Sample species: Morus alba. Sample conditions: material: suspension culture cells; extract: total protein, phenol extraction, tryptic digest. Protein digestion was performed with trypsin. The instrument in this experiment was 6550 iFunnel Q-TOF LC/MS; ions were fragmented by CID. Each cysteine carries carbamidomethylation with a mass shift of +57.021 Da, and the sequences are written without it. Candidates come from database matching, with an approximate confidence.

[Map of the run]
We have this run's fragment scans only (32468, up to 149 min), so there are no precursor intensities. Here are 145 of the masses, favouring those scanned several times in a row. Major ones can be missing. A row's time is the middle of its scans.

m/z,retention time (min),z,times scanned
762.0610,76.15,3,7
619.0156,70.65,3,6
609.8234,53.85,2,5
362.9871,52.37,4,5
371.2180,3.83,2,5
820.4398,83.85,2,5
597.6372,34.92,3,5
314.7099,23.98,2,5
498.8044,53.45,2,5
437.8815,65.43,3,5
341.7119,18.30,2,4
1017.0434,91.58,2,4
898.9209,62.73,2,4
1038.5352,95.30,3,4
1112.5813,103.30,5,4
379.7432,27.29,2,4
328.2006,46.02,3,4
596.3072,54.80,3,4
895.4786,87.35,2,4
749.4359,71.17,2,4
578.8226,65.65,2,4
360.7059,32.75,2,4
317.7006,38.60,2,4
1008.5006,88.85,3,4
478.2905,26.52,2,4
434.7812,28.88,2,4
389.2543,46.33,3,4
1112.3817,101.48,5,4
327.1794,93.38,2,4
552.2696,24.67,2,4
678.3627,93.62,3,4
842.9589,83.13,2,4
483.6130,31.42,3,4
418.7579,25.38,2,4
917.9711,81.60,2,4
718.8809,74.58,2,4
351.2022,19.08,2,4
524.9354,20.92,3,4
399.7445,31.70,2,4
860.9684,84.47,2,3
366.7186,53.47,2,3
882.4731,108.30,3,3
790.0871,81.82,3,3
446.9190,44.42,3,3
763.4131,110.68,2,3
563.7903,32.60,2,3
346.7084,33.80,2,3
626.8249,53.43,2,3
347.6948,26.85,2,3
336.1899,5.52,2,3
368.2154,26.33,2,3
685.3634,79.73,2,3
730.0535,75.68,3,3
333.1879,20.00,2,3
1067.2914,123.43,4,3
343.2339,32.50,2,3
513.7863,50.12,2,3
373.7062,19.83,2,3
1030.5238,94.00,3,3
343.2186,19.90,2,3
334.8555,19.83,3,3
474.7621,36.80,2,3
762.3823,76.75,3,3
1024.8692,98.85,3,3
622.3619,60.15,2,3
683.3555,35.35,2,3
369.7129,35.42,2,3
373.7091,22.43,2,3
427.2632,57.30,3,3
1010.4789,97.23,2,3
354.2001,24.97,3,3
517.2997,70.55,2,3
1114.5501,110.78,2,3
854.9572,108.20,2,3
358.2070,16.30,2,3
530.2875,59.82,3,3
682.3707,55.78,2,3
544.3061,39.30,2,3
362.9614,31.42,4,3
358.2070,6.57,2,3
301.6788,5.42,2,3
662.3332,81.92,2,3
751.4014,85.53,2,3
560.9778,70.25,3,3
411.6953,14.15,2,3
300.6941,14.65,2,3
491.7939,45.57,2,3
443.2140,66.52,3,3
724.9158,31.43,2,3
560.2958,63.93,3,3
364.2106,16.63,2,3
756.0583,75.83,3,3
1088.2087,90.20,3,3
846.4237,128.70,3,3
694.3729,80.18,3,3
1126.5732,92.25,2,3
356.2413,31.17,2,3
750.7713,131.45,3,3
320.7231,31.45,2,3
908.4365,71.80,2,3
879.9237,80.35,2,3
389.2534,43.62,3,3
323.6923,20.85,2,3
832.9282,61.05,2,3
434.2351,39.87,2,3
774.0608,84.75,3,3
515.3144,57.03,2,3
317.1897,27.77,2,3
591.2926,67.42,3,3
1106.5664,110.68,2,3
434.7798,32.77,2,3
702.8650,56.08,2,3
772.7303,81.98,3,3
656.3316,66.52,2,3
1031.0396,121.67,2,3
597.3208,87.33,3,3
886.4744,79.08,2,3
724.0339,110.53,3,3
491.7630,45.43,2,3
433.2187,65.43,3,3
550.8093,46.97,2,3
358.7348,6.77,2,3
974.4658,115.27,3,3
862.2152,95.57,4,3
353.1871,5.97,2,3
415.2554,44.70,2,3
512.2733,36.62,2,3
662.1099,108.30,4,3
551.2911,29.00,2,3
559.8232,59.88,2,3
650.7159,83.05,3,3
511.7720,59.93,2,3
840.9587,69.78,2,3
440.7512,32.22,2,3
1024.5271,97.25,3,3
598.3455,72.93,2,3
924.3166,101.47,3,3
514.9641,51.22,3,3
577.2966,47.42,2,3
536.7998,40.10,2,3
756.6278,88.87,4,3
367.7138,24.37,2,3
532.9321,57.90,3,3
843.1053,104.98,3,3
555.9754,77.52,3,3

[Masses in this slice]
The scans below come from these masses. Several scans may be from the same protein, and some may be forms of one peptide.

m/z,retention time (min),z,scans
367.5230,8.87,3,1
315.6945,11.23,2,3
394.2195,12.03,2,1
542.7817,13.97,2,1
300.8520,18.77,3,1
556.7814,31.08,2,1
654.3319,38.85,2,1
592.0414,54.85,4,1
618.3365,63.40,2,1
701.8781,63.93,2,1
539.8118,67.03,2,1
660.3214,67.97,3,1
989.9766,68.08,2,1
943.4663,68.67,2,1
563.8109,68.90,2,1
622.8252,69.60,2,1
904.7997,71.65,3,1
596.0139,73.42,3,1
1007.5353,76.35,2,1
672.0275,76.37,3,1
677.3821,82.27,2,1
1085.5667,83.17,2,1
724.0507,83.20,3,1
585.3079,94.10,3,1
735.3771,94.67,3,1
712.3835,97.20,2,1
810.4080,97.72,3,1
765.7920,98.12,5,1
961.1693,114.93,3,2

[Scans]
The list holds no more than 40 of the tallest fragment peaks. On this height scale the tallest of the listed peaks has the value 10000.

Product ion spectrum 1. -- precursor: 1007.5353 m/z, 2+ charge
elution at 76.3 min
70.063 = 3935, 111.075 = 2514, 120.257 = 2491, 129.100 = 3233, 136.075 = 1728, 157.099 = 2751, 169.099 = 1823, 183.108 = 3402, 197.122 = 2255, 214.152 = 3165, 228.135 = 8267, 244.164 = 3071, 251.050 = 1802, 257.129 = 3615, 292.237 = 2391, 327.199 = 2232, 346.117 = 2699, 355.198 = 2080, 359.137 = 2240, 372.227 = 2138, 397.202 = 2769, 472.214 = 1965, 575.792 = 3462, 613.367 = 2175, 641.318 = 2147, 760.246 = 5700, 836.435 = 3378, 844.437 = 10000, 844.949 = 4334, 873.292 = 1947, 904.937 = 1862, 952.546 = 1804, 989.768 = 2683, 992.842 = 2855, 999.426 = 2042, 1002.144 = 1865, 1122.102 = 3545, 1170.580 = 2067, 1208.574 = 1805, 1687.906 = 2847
Peak annotations: y14++ at 844.437, b3+ at 228.135, imm(P) at 70.063, a2+ at 129.100, y2+ at 244.164, b2+ at 157.099, b4+ at 327.199, y3+ at 372.227, y3-NH3+ at 355.198
Best match: GVAVPALDKDTLWEFQPK (confidence 0.90)

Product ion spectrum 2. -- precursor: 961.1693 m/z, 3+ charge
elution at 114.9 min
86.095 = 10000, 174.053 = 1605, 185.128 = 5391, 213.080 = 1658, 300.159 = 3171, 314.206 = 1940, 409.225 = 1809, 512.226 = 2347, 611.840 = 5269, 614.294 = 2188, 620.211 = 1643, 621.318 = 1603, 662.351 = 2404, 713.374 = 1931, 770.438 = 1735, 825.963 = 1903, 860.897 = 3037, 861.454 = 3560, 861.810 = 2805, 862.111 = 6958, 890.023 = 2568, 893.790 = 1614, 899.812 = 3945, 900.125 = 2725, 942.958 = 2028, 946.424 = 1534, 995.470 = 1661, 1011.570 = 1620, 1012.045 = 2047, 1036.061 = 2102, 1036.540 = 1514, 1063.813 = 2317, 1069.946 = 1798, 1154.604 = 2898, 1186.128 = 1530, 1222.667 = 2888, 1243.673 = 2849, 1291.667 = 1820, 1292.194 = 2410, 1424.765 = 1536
Peak annotations: imm(L/I) at 86.095, b2+ at 185.128, y11++ at 611.840, y23+++ at 861.454, b3+ at 300.159, y11+ at 1222.667, y12++ at 662.351, b5+ at 512.226, y18++ at 1036.061, internal SII at 314.206, y15++ at 825.963, y23++ at 1291.667, y9+ at 1011.570, y13+ at 1424.765
Best match: IADPDGLEWFSIITTPNPIFTHLAGR (confidence 0.90)

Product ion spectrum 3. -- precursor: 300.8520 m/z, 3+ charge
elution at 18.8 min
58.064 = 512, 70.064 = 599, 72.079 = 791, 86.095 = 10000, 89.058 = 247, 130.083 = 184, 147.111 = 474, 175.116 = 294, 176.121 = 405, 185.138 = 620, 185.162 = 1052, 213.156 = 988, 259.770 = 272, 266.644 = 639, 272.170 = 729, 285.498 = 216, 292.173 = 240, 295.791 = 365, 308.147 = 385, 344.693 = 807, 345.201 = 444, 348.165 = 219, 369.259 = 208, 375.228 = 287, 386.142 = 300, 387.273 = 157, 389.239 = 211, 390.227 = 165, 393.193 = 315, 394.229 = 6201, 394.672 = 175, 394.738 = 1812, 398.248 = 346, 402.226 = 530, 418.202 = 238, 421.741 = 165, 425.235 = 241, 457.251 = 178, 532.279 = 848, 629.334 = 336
Peak annotations: imm(L/I) at 86.095, y6++ at 394.229, a2+ at 185.162, b2+ at 213.156, y4+ at 532.279, y5++ at 344.693, imm(V) at 72.079, y2+ at 272.170, y4++ at 266.644, imm(P) at 70.064, y1+ at 175.116, y3-NH3+ at 418.202, b3+ at 369.259
Best match: LVRPYPR (confidence 0.95)

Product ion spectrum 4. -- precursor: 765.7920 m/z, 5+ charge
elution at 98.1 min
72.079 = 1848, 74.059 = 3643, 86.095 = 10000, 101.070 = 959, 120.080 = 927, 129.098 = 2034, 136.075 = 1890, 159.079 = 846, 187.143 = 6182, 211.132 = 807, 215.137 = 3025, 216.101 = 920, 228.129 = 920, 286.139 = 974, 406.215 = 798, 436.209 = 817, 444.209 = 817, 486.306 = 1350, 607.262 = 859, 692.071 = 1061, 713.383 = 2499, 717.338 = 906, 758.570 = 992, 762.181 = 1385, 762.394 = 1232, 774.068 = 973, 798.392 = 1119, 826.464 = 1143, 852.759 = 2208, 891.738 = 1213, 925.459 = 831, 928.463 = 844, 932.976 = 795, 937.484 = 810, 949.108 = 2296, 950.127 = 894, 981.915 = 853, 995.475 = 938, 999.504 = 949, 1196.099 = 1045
Peak annotations: imm(L/I) at 86.095, internal LT-CO at 187.143, y1++ at 74.059, internal LT at 215.137, b7+ at 713.383, imm(Y) at 136.075, imm(V) at 72.079, b8+ at 826.464, y22++ at 1196.099, internal GDL at 286.139, y21+++ at 774.068, imm(Q) at 101.070, imm(F) at 120.080, y17-H2O++ at 928.463, internal ENSL at 444.209, y17++ at 937.484, y4+ at 406.215
Best match: KIGEGDLLTGGDLYAAVFENSLMQHHVVLPPDAMGK as its M+2 isotope (confidence 0.60)

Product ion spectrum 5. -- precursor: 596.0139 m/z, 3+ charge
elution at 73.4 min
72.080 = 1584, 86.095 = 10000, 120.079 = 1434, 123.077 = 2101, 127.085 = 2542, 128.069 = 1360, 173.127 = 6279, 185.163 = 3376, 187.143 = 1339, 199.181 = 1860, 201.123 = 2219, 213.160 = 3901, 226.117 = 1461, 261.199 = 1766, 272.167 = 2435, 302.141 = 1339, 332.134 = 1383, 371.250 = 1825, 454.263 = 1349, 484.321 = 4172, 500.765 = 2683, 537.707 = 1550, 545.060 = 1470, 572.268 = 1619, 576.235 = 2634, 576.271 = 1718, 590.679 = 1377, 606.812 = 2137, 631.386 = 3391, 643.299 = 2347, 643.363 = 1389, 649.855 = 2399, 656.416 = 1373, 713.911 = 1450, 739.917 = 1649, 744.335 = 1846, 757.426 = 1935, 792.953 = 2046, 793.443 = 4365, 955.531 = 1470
Peak annotations: imm(L/I) at 86.095, y4+ at 484.321, b2+ at 213.160, y5+ at 631.386, a2+ at 185.163, y2+ at 272.167, imm(V) at 72.080, y9-NH3+ at 955.531, y13-H2O++ at 713.911, imm(F) at 120.079, b6+ at 643.363
Best match: VLETTVK[Carbamyl]GGNLFIVPR (confidence 0.40)

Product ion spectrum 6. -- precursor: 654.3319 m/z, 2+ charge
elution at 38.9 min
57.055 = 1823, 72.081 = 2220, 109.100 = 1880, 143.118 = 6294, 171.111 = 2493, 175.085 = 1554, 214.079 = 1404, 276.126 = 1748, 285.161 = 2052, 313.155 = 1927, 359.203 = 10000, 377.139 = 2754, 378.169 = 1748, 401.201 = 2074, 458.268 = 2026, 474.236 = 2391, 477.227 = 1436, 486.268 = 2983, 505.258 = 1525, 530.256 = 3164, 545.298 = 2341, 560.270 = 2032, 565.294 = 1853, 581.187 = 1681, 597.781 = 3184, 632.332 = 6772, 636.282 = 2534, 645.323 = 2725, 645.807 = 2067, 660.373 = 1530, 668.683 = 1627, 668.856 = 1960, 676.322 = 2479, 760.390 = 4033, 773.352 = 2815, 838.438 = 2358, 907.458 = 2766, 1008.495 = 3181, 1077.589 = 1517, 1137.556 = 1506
Peak annotations: none made
Best match: none found

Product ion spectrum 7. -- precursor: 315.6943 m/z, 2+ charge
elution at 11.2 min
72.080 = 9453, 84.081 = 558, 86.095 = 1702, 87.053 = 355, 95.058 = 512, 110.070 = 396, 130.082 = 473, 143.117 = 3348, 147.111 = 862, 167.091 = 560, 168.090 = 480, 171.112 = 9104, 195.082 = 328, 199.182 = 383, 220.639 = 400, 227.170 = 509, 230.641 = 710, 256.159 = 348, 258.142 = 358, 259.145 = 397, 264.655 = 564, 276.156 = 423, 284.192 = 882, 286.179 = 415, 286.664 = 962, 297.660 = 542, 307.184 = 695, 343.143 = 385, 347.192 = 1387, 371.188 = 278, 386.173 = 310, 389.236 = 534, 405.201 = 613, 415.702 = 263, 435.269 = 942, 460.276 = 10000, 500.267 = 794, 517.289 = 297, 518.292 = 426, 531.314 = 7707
Peak annotations: none made
Best match: no reliable match

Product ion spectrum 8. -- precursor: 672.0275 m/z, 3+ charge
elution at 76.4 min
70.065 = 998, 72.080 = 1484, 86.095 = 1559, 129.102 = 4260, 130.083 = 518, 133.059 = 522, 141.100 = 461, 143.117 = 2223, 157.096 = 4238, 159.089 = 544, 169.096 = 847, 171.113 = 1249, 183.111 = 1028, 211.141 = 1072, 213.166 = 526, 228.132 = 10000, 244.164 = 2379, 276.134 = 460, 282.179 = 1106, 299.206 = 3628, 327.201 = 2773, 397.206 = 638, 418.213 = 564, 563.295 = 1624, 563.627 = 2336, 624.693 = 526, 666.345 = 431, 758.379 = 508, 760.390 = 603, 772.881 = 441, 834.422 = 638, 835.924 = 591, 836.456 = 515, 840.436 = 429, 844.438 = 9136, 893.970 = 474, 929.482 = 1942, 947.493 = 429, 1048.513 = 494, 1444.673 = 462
Same neutral mass as scan 1, at another charge and at about the same time. Shared peaks include scan 1's b2+, b3+, b4+, y2+ and y14++.
Peak annotations: b3+ at 228.132, y14++ at 844.438, a2+ at 129.102, b2+ at 157.096, a4+ at 299.206, b4+ at 327.201, y2+ at 244.164, internal VA-CO at 143.117, y16++ at 929.482, imm(L/I) at 86.095, imm(V) at 72.080, internal VA at 171.113, internal PAL at 282.179, imm(P) at 70.065, internal PA at 169.096, internal PALD at 397.206, y6+ at 834.422, y12++ at 760.390, y14-NH3++ at 835.924, y15++ at 893.970, internal PA-CO at 141.100, internal FQ at 276.134, precursor-NH3+++ at 666.345, y7+ at 947.493
Best match: GVAVPALDKDTLWEFQPK (confidence 0.90)

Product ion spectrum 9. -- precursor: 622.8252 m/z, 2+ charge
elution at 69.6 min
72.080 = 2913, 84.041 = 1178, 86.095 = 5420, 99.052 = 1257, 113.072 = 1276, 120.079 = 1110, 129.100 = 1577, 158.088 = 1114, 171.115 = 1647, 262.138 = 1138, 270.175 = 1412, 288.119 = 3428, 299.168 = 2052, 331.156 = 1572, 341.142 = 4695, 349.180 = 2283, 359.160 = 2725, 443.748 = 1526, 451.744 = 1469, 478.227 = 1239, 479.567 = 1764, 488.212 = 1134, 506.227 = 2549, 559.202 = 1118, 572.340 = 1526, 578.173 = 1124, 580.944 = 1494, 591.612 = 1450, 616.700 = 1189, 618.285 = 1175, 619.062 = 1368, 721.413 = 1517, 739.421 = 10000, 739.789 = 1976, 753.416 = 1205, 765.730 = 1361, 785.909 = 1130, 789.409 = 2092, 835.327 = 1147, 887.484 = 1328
Peak annotations: none made
Best match: no confident match

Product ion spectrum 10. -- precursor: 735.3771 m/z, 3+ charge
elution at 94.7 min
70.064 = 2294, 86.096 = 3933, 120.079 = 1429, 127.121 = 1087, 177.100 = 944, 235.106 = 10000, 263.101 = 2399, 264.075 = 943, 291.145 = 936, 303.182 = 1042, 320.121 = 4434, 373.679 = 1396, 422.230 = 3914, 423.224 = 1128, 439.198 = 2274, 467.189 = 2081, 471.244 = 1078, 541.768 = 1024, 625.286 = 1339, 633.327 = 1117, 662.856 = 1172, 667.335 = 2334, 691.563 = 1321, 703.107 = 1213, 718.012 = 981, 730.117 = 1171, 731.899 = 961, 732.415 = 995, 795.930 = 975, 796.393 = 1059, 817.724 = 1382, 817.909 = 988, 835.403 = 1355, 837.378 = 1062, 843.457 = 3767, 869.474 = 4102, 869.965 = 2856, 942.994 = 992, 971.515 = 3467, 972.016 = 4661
Peak annotations: a2+ at 235.106, y17++ isotope at 972.016, b3+ at 320.121, y15++ at 869.474, imm(L/I) at 86.096, y7++ at 422.230, y7+ at 843.457, y17++ at 971.515, b2+ at 263.101, imm(P) at 70.064, a4+ at 439.198, b4+ at 467.189, imm(F) at 120.079, y5+ at 633.327, y16++ at 942.994, y14++ at 795.930, y13++ at 731.899
Best match: DFGFFQVVNHGIPLETLDR (confidence 0.90)

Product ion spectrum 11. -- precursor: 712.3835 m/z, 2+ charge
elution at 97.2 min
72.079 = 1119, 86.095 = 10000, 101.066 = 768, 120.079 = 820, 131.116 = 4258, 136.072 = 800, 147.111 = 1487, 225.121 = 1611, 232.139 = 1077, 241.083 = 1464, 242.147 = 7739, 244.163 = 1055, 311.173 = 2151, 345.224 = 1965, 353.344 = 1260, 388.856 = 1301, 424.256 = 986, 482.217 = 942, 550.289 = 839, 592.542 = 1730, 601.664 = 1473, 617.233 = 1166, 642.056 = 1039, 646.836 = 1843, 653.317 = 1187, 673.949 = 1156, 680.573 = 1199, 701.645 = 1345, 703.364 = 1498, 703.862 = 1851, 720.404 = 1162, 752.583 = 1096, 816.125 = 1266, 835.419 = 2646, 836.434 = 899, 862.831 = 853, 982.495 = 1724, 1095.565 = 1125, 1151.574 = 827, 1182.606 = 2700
Peak annotations: imm(L/I) at 86.095, b2+ at 242.147, y10+ at 1182.606, y7+ at 835.419, b3-H2O+ at 311.173, y3+ at 345.224, precursor-NH3++ at 703.862, y11-H2O++ at 646.836, y8+ at 982.495, b2-NH3+ at 225.121, precursor-H2O++ at 703.364, y6+ at 720.404, y9+ at 1095.565, y2+ at 232.139, b4-H2O+ at 424.256, imm(F) at 120.079
Best match: LQSLFDFIDIGR (confidence 0.99)

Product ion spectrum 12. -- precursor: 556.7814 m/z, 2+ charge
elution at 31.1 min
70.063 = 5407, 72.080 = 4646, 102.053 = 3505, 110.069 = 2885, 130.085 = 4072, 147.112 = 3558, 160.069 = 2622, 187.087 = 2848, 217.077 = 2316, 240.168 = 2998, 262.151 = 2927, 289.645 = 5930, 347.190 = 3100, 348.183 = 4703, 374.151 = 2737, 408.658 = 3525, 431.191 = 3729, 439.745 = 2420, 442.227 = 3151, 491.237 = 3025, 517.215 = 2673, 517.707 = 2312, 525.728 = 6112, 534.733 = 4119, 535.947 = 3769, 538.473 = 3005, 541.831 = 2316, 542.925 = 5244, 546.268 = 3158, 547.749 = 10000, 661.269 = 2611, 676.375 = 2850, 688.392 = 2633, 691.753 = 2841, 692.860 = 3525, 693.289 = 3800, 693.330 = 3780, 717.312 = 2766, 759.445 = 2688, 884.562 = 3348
Peak annotations: none made
Best match: no reliable match

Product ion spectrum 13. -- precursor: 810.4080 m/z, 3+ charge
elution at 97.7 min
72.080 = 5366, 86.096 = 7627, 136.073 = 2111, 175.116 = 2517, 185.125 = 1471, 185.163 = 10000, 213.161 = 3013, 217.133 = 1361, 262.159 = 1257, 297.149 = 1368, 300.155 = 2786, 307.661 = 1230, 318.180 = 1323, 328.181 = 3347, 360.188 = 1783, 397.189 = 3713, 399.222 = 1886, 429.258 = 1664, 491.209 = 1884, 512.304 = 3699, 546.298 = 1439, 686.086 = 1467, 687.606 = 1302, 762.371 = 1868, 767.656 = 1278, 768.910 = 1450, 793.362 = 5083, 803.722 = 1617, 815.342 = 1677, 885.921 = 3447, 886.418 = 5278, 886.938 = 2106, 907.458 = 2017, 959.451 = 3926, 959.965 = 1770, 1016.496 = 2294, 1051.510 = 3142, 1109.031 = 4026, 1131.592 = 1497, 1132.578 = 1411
Peak annotations: none made
Best match: unknown

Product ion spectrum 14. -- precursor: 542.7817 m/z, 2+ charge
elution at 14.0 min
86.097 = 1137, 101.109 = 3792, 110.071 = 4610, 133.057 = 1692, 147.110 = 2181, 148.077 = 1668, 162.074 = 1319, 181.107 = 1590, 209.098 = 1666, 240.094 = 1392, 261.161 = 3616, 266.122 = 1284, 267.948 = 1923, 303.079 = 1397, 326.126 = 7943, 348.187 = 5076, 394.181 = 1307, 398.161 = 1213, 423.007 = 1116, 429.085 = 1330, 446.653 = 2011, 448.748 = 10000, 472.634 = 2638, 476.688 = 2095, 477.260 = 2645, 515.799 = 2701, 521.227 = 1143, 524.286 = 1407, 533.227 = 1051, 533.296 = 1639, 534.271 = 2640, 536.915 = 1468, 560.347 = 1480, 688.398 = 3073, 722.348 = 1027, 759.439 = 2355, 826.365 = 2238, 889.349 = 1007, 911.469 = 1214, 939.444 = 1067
Peak annotations: y10++ at 448.748, b3+ at 326.126, y4+ at 348.187, imm(H) at 110.071, y8+ at 688.398, y11++ at 477.260, precursor-NH3++ at 534.271, y9+ at 759.439, y1+ at 147.110, y6+ at 560.347, internal GHA at 266.122, imm(L/I) at 86.097
Best match: MGHAGAIVSGGK (confidence 0.99)

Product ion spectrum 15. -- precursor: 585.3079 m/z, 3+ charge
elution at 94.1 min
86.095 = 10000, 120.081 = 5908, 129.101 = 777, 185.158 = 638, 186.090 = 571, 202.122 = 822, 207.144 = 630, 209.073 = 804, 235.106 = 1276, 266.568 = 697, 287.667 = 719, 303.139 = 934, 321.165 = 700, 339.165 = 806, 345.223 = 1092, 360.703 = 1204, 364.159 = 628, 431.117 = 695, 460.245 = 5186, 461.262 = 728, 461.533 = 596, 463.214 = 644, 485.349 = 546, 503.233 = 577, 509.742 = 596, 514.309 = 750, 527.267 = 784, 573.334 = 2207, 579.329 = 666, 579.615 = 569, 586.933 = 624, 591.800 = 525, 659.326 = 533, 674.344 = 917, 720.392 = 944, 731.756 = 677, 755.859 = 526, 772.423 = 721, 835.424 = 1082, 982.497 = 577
Against scan 11, this peptide measures about 330.15 Da heavier. Shared peaks include scan 11's y3+, y6+, y7+ and y8+.
Peak annotations: imm(L/I) at 86.095, imm(F) at 120.081, y4+ at 460.245, y5+ at 573.334, y6++ at 360.703, y3+ at 345.223, y7+ at 835.424, y6+ at 720.392, b7+ at 772.423, b6-H2O++ at 321.165, internal SLFD at 463.214, y8+ at 982.497, b6+ at 659.326, y10++ at 591.800
Best match: SDKLQSLFDFIDIGR (confidence 0.99)

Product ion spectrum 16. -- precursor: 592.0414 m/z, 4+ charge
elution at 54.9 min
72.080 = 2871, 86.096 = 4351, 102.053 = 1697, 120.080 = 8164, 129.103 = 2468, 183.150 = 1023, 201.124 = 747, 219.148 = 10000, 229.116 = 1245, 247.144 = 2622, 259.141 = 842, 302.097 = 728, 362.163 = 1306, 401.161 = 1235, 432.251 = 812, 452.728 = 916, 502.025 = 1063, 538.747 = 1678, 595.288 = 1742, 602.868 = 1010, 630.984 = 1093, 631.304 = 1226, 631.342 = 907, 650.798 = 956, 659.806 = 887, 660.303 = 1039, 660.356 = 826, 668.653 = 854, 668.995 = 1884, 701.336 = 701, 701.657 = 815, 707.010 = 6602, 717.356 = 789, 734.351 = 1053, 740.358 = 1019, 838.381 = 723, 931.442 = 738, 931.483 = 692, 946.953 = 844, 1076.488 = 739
Peak annotations: a2+ at 219.148, imm(F) at 120.080, y18+++ at 707.010, imm(L/I) at 86.096, imm(V) at 72.080, b2+ at 247.144, y10++ at 595.288, imm(E) at 102.053, y9++ at 538.747, internal DI at 229.116, y11++ isotope at 660.303, y11-H2O++ at 650.798, y7++ at 452.728, y11++ at 659.806, y17+++ at 668.653, y6+++ at 259.141, y5+ at 660.356, y3+ at 432.251, internal IS at 201.124, y9+ at 1076.488, internal GDE at 302.097, y14++ at 838.381
Best match: FVDISKEDLELGDEDEVKER (confidence 0.99)

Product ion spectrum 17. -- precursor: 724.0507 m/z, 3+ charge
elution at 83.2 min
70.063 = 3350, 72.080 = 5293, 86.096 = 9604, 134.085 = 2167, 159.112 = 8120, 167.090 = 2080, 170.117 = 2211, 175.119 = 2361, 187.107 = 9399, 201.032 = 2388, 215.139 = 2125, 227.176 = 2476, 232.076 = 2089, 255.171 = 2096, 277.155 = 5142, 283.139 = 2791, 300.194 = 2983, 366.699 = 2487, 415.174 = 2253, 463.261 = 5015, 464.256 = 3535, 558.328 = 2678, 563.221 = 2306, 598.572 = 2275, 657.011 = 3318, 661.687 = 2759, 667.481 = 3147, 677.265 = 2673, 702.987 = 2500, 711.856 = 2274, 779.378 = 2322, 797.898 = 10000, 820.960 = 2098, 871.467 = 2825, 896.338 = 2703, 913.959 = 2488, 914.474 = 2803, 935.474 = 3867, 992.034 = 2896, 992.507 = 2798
Peak annotations: y15++ at 797.898, imm(L/I) at 86.096, b2+ at 187.107, a2+ at 159.112, imm(V) at 72.080, internal LY at 277.155, b4+ at 463.261, imm(P) at 70.063, b3+ at 300.194, y18++ at 992.507, b5-H2O+ at 558.328, y13-H2O++ at 711.856
Best match: SVLYIPGMGPLNNEDVINPK (confidence 0.60)

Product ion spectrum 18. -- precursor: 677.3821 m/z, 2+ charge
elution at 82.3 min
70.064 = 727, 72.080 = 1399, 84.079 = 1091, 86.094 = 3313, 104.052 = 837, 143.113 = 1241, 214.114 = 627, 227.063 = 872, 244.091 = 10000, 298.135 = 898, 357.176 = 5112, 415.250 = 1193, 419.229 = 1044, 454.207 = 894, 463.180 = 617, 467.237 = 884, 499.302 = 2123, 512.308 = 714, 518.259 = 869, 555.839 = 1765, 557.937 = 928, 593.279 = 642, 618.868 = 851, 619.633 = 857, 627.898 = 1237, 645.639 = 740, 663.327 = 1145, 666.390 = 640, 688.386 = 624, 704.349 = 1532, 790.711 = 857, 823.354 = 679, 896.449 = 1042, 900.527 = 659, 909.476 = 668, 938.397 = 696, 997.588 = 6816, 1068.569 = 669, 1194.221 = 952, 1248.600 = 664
Peak annotations: b2+ at 244.091, y9+ at 997.588, b3+ at 357.176, imm(L/I) at 86.094, y9++ at 499.302, y10++ at 555.839, imm(V) at 72.080, b2-NH3+ at 227.063, imm(P) at 70.064, y8+ at 900.527, b6+ at 666.390, y6+ at 688.386
Best match: DQLPLVLDALEK (confidence 0.90)

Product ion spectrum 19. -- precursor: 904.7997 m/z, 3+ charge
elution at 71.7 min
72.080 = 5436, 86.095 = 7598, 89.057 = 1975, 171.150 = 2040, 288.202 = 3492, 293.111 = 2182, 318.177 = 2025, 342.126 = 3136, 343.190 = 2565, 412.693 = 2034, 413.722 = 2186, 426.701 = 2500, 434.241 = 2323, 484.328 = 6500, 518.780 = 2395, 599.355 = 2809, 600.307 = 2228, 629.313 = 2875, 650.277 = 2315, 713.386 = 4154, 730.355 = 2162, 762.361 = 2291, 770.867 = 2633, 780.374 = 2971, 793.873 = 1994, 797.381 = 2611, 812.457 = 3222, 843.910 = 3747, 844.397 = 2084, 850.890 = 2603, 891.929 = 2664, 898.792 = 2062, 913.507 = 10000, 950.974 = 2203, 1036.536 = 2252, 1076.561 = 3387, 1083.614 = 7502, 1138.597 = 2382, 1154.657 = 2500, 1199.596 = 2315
Peak annotations: y8+ at 913.507, imm(L/I) at 86.095, y10+ at 1083.614, y4+ at 484.328, imm(V) at 72.080, y6+ at 713.386, b16++ at 843.910, y2+ at 288.202, y7+ at 812.457, y5+ at 599.355, b17-NH3++ at 891.929, b14-H2O++ at 770.867, y11+ at 1154.657, b10++ at 518.780, y21++ at 1138.597, b11+ at 1199.596, b10+ at 1036.536, b11++ at 600.307, b18++ at 950.974, internal YE at 293.111, precursor-H2O+++ at 898.792
Best match: LEGHSATIQVYEETAGLTVNDPVLR (confidence 0.99)

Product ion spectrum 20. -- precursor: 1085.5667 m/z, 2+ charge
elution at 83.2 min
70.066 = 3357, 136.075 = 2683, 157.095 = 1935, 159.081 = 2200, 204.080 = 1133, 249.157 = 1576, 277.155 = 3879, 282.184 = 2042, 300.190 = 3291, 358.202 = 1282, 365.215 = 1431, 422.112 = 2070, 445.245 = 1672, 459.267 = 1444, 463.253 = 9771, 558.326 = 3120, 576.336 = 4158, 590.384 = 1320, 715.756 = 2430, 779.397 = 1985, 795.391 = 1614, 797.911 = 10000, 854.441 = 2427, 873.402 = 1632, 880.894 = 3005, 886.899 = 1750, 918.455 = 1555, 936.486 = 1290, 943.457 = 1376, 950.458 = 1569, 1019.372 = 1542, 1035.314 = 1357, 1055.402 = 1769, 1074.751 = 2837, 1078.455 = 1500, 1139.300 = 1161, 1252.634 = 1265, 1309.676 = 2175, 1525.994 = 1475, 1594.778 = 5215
Peak annotations: y15++ at 797.911, b4+ at 463.253, y15+ at 1594.778, b5+ at 576.336, internal LY at 277.155, imm(P) at 70.066, b3+ at 300.190, b5-H2O+ at 558.326, imm(Y) at 136.075, y16++ at 854.441, y12+ at 1309.676, b3-H2O+ at 282.184, b4-H2O+ at 445.245, internal LY-CO at 249.157, b9+ at 918.455, y3+ at 358.202, y11+ at 1252.634
Best match: SVLYIPGMGPLNNEDVINPK (confidence 0.90)

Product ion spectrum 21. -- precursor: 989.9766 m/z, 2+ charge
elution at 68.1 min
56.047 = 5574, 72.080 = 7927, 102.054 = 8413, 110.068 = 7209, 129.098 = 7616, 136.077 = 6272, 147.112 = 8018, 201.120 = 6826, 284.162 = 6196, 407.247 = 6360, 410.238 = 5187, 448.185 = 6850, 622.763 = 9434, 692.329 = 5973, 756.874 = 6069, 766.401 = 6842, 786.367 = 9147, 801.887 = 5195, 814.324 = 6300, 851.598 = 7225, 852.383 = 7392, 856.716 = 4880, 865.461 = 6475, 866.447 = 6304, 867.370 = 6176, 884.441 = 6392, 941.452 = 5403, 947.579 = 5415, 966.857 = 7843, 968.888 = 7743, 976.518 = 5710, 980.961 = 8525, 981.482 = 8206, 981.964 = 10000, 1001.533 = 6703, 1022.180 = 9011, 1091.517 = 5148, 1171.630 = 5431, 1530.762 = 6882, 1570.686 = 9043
Peak annotations: b14+ at 1570.686, precursor-H2O++ at 980.961, imm(E) at 102.054, y1+ at 147.112, imm(V) at 72.080, imm(H) at 110.068, y13+ at 1530.762, y8+ at 1001.533, imm(Y) at 136.077, b15++ at 867.370, y13-H2O++ at 756.874, y10+ at 1171.630
Best match: DFGEETEGLHVVQEYVK (confidence 0.90)

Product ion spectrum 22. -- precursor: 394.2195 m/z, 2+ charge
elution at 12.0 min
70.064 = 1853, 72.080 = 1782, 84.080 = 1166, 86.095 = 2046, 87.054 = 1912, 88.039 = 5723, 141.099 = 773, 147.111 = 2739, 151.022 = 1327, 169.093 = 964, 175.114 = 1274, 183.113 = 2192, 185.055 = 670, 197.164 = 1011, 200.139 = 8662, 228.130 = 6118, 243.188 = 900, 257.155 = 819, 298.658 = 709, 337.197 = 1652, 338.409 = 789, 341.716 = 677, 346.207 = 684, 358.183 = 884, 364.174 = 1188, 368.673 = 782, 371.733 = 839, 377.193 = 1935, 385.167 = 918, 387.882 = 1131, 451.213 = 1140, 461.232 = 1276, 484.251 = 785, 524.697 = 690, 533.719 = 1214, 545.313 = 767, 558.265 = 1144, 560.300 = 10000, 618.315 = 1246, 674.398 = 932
Peak annotations: y5+ at 560.300, a2+ at 200.139, b2+ at 228.130, imm(D) at 88.039, y1+ at 147.111, imm(L/I) at 86.095, a1+ at 87.054, imm(V) at 72.080, y6++ at 337.197, y4+ at 461.232, imm(K-NH3) at 84.080, y3+ at 346.207
Best match: NIVDAQK (confidence 0.75)

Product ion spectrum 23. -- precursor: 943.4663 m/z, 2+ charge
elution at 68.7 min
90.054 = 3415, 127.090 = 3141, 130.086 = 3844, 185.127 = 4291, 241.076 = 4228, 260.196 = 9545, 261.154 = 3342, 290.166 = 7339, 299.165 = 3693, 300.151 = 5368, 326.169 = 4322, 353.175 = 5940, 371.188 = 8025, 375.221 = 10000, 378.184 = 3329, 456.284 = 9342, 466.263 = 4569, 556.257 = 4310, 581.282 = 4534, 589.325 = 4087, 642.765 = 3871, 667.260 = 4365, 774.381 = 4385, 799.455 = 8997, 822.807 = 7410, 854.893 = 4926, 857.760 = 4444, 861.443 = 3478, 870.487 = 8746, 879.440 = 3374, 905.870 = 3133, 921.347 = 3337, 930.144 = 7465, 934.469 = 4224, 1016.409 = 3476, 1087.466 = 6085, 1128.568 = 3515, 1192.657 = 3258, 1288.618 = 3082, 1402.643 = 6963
Peak annotations: y3+ at 375.221, y2+ at 260.196, y4-H2O+ at 456.284, y7+ at 799.455, y8+ at 870.487, b4+ at 371.188, y12+ at 1402.643, b10+ at 1087.466, b4-H2O+ at 353.175, b3+ at 300.151, b5-H2O+ at 466.263, b6-NH3+ at 581.282, internal PLD at 326.169, internal LA at 185.127, precursor-H2O++ at 934.469, y5+ at 589.325, y1-NH3+ at 130.086, y10+ at 1128.568, b9+ at 1016.409, y11+ at 1288.618
Best match: EGLALNCEEAPLDVDIK (confidence 0.99)

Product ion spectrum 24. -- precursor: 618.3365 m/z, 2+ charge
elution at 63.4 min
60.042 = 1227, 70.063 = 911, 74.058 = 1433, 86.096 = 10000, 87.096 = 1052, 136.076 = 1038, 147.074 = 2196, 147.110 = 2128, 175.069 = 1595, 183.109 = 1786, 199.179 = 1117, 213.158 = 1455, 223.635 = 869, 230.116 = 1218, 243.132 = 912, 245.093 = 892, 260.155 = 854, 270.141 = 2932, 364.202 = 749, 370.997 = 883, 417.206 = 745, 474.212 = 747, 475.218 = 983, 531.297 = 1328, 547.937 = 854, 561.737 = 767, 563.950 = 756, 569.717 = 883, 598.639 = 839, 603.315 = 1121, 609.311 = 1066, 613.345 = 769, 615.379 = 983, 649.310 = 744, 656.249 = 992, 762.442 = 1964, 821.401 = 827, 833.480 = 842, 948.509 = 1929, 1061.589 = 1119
Peak annotations: imm(L/I) at 86.096, b3-H2O+ at 270.141, a2+ at 147.074, y1+ at 147.110, y6+ at 762.442, y8+ at 948.509, b2+ at 175.069, y9++ at 531.297, imm(S) at 60.042, y9+ at 1061.589, y5+ at 615.379, a3+ at 260.155, y7+ at 833.480, b5+ at 474.212
Best match: SSLDAFNQIIK (confidence 0.99)

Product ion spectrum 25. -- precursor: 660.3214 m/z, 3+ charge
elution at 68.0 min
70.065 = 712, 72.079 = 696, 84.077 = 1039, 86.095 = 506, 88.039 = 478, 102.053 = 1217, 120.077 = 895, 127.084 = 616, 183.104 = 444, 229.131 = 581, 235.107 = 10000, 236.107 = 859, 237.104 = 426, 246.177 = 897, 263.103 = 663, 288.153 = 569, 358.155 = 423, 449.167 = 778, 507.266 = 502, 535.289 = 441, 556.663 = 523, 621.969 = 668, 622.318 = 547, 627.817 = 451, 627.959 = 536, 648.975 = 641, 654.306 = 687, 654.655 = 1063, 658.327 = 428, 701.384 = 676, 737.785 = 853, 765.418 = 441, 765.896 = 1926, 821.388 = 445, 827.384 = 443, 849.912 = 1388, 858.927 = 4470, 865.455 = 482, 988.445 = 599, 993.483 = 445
Peak annotations: a2+ at 235.107, y15++ at 858.927, y13++ at 765.896, y15-H2O++ at 849.912, b4+ at 449.167, imm(V) at 72.079, precursor-H2O+++ at 654.306, y12++ at 701.384, b2+ at 263.103, imm(L/I) at 86.095, a1+ at 88.039, y6+ at 765.418
Best match: DFGEETEGLHVVQEYVK (confidence 0.90)

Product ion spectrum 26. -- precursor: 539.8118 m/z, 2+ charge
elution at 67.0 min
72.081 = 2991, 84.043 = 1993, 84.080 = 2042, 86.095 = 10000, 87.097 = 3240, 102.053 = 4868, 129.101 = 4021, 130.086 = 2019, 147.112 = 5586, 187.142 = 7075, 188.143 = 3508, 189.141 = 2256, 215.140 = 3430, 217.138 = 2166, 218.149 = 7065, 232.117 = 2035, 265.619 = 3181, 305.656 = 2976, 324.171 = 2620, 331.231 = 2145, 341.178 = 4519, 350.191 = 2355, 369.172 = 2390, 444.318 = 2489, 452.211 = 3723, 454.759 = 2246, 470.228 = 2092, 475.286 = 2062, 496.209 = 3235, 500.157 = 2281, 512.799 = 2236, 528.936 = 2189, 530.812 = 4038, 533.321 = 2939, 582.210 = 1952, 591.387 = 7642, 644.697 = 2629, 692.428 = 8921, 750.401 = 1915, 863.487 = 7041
Peak annotations: imm(L/I) at 86.095, y6+ at 692.428, y5+ at 591.387, internal LT-CO at 187.142, y2+ at 218.149, y1+ at 147.112, a1+ at 102.053, precursor-H2O++ at 530.812, y1-H2O+ at 129.101, internal LT at 215.140, y4+ at 444.318, b4-H2O+ at 369.172, y3+ at 331.231, b5-H2O+ at 470.228, y9++ at 475.286, imm(K-NH3) at 84.080, y1-NH3+ at 130.086, imm(E-H2O) at 84.043
Best match: EGSLTFLLAK (confidence 0.99)

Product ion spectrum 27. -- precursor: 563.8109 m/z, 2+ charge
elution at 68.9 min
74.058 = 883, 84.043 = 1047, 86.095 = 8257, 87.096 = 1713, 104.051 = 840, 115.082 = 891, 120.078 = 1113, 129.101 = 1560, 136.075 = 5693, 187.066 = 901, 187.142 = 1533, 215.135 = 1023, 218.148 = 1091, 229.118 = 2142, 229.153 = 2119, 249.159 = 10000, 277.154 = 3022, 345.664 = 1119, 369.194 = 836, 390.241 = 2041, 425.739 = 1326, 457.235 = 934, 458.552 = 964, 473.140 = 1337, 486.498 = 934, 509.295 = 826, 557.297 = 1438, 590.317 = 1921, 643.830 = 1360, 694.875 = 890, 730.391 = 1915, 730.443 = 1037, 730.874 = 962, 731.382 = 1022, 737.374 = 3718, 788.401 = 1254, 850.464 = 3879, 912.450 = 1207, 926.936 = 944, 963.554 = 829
Peak annotations: a2+ at 249.159, imm(L/I) at 86.095, imm(Y) at 136.075, y8+ at 850.464, y7+ at 737.374, b2+ at 277.154, internal DI at 229.118, b3+ at 390.241, y6+ at 590.317, y1-H2O+ at 129.101, y8++ at 425.739, imm(F) at 120.078, y2+ at 218.148, y7++ at 369.194, y9+ at 963.554
Best match: YLLFGDISAK (confidence 0.99)

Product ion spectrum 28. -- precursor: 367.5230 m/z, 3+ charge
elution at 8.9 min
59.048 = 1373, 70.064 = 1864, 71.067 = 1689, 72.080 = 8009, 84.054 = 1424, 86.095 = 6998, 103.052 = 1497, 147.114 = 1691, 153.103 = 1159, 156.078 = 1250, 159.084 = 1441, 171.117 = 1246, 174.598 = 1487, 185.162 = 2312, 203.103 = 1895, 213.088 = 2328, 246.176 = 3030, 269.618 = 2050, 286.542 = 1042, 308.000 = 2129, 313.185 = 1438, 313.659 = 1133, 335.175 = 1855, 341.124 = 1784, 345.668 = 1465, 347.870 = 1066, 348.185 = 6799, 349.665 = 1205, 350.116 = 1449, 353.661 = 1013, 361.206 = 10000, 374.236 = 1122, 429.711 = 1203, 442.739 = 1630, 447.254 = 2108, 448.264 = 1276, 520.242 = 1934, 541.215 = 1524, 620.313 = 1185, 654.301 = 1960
Peak annotations: imm(V) at 72.080, imm(L/I) at 86.095, y4+ at 348.185, y5+ at 447.254, b7+ at 654.301, y1+ at 147.114, b6+ at 541.215, y4++ at 174.598, internal AGAI at 313.185
Best match: M[Oxidation]GHAGAIVSGGK (confidence 0.90)

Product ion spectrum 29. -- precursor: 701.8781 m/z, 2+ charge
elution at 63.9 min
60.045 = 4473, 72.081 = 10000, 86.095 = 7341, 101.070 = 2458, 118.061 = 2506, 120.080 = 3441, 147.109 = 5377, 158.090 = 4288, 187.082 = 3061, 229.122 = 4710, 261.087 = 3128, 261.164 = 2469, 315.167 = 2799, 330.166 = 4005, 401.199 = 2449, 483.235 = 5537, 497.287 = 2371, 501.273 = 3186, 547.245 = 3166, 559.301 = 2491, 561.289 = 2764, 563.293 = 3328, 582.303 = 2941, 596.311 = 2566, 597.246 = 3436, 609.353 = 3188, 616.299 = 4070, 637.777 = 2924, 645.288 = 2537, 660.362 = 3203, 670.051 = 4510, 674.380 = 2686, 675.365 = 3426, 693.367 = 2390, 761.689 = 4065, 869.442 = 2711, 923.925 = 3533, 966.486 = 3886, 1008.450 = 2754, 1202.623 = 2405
Peak annotations: imm(L/I) at 86.095, a1+ at 60.045, y1-NH3+ at 158.090, b6+ at 616.299, b3+ at 330.166, y5+ at 561.289, y6+ at 674.380, imm(Q) at 101.070, b4+ at 401.199, y11+ at 1202.623, precursor-NH3++ at 693.367
Best match: SLEASQLLALDSR (confidence 0.98)

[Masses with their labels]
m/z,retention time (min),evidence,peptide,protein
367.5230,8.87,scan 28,M[Oxidation]GHAGAIVSGGK,Succinyl-CoA ligase [ADP-forming] subunit alpha-1 (W9QCQ9)
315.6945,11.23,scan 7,unlabelled,-
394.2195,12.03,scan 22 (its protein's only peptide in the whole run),NIVDAQK (uncertain),"UDP-glucose 6-dehydrogenase (W9SAA4), if the peptide is right (rests on one peptide)"
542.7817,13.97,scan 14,MGHAGAIVSGGK,Succinyl-CoA ligase [ADP-forming] subunit alpha-1 (W9QCQ9)
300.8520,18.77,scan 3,LVRPYPR,FAS-associated factor 2-B (W9SB84)
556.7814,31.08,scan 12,unlabelled,-
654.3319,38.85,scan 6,unlabelled,-
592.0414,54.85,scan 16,FVDISKEDLELGDEDEVKER,Endoplasmin-like protein (W9QZ15)
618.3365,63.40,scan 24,SSLDAFNQIIK,a variant or close relative of ADP/ATP translocase (W9RQZ1)
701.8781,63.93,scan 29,SLEASQLLALDSR,Leucine aminopeptidase (W9RR22)
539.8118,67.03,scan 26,EGSLTFLLAK,Aspartic proteinase (W9QXV4)
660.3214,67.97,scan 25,DFGEETEGLHVVQEYVK,40S ribosomal protein S12 (W9RC98)
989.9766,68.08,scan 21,DFGEETEGLHVVQEYVK,40S ribosomal protein S12 (W9RC98)
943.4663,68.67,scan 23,EGLALNCEEAPLDVDIK,11S seed storage protein (W9SME0)
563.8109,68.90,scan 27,YLLFGDISAK,Delta-1-pyrroline-5-carboxylate dehydrogenase 12A1 (W9QIA3)
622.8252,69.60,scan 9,unlabelled,-
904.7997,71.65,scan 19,LEGHSATIQVYEETAGLTVNDPVLR,V-type proton ATPase catalytic subunit A (W9S238)
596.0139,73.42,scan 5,VLETTVK[Carbamyl]GGNLFIVPR (only a guess),"11S seed storage protein (W9SME0), if the peptide is right"
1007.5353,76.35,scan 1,GVAVPALDKDTLWEFQPK,V-type proton ATPase catalytic subunit A (W9S238)
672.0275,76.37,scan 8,GVAVPALDKDTLWEFQPK,V-type proton ATPase catalytic subunit A (W9S238)
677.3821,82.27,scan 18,DQLPLVLDALEK,Delta-1-pyrroline-5-carboxylate dehydrogenase 12A1 (W9QIA3)
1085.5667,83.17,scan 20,SVLYIPGMGPLNNEDVINPK,Endoplasmin-like protein (W9QZ15)
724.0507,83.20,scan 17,SVLYIPGMGPLNNEDVINPK (uncertain),"Endoplasmin-like protein (W9QZ15), if the peptide is right"
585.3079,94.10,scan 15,SDKLQSLFDFIDIGR,FAS-associated factor 2-B (W9SB84)
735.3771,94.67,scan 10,DFGFFQVVNHGIPLETLDR,1-aminocyclopropane-1-carboxylate oxidase-1-like protein (W9S808)
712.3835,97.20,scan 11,LQSLFDFIDIGR,FAS-associated factor 2-B (W9SB84)
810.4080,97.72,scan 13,unlabelled,-
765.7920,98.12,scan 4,KIGEGDLLTGGDLYAAVFENSLMQHHVVLPPDAMGK as its M+2 isotope (uncertain),"V-type proton ATPase catalytic subunit A (W9S238), if the peptide is right"
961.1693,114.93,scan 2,IADPDGLEWFSIITTPNPIFTHLAGR,11S seed storage protein (W9SME0)

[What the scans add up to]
- Scans 1, 8 and 19: 2 peptides of V-type proton ATPase catalytic subunit A (L484_003800, W9S238, Morus notabilis). These scans cover residues 60-84 and 124-141 of its 623 residues. Scan 4 may belong here too.
- Scans 2 and 23: 2 peptides of 11S seed storage protein (L484_010853, W9SME0, Morus notabilis). These scans cover residues 186-202 and 290-315 of its 356 residues. Scan 5 may belong here too.
- Scans 3, 11 and 15: 3 peptides of FAS-associated factor 2-B (L484_010569, W9SB84, Morus notabilis). These scans cover residues 540-554 and 563-569 of its 598 residues.
- Scans 16 and 20: 2 peptides of Endoplasmin-like protein (L484_026500, W9QZ15, Morus notabilis). These scans cover residues 389-408 and 611-630 of its 809 residues. Scan 17 may belong here too.
- Scans 18 and 27: 2 peptides of Delta-1-pyrroline-5-carboxylate dehydrogenase 12A1 (L484_007630, W9QIA3, Morus notabilis). These scans cover residues 159-168 and 557-568 of its 648 residues.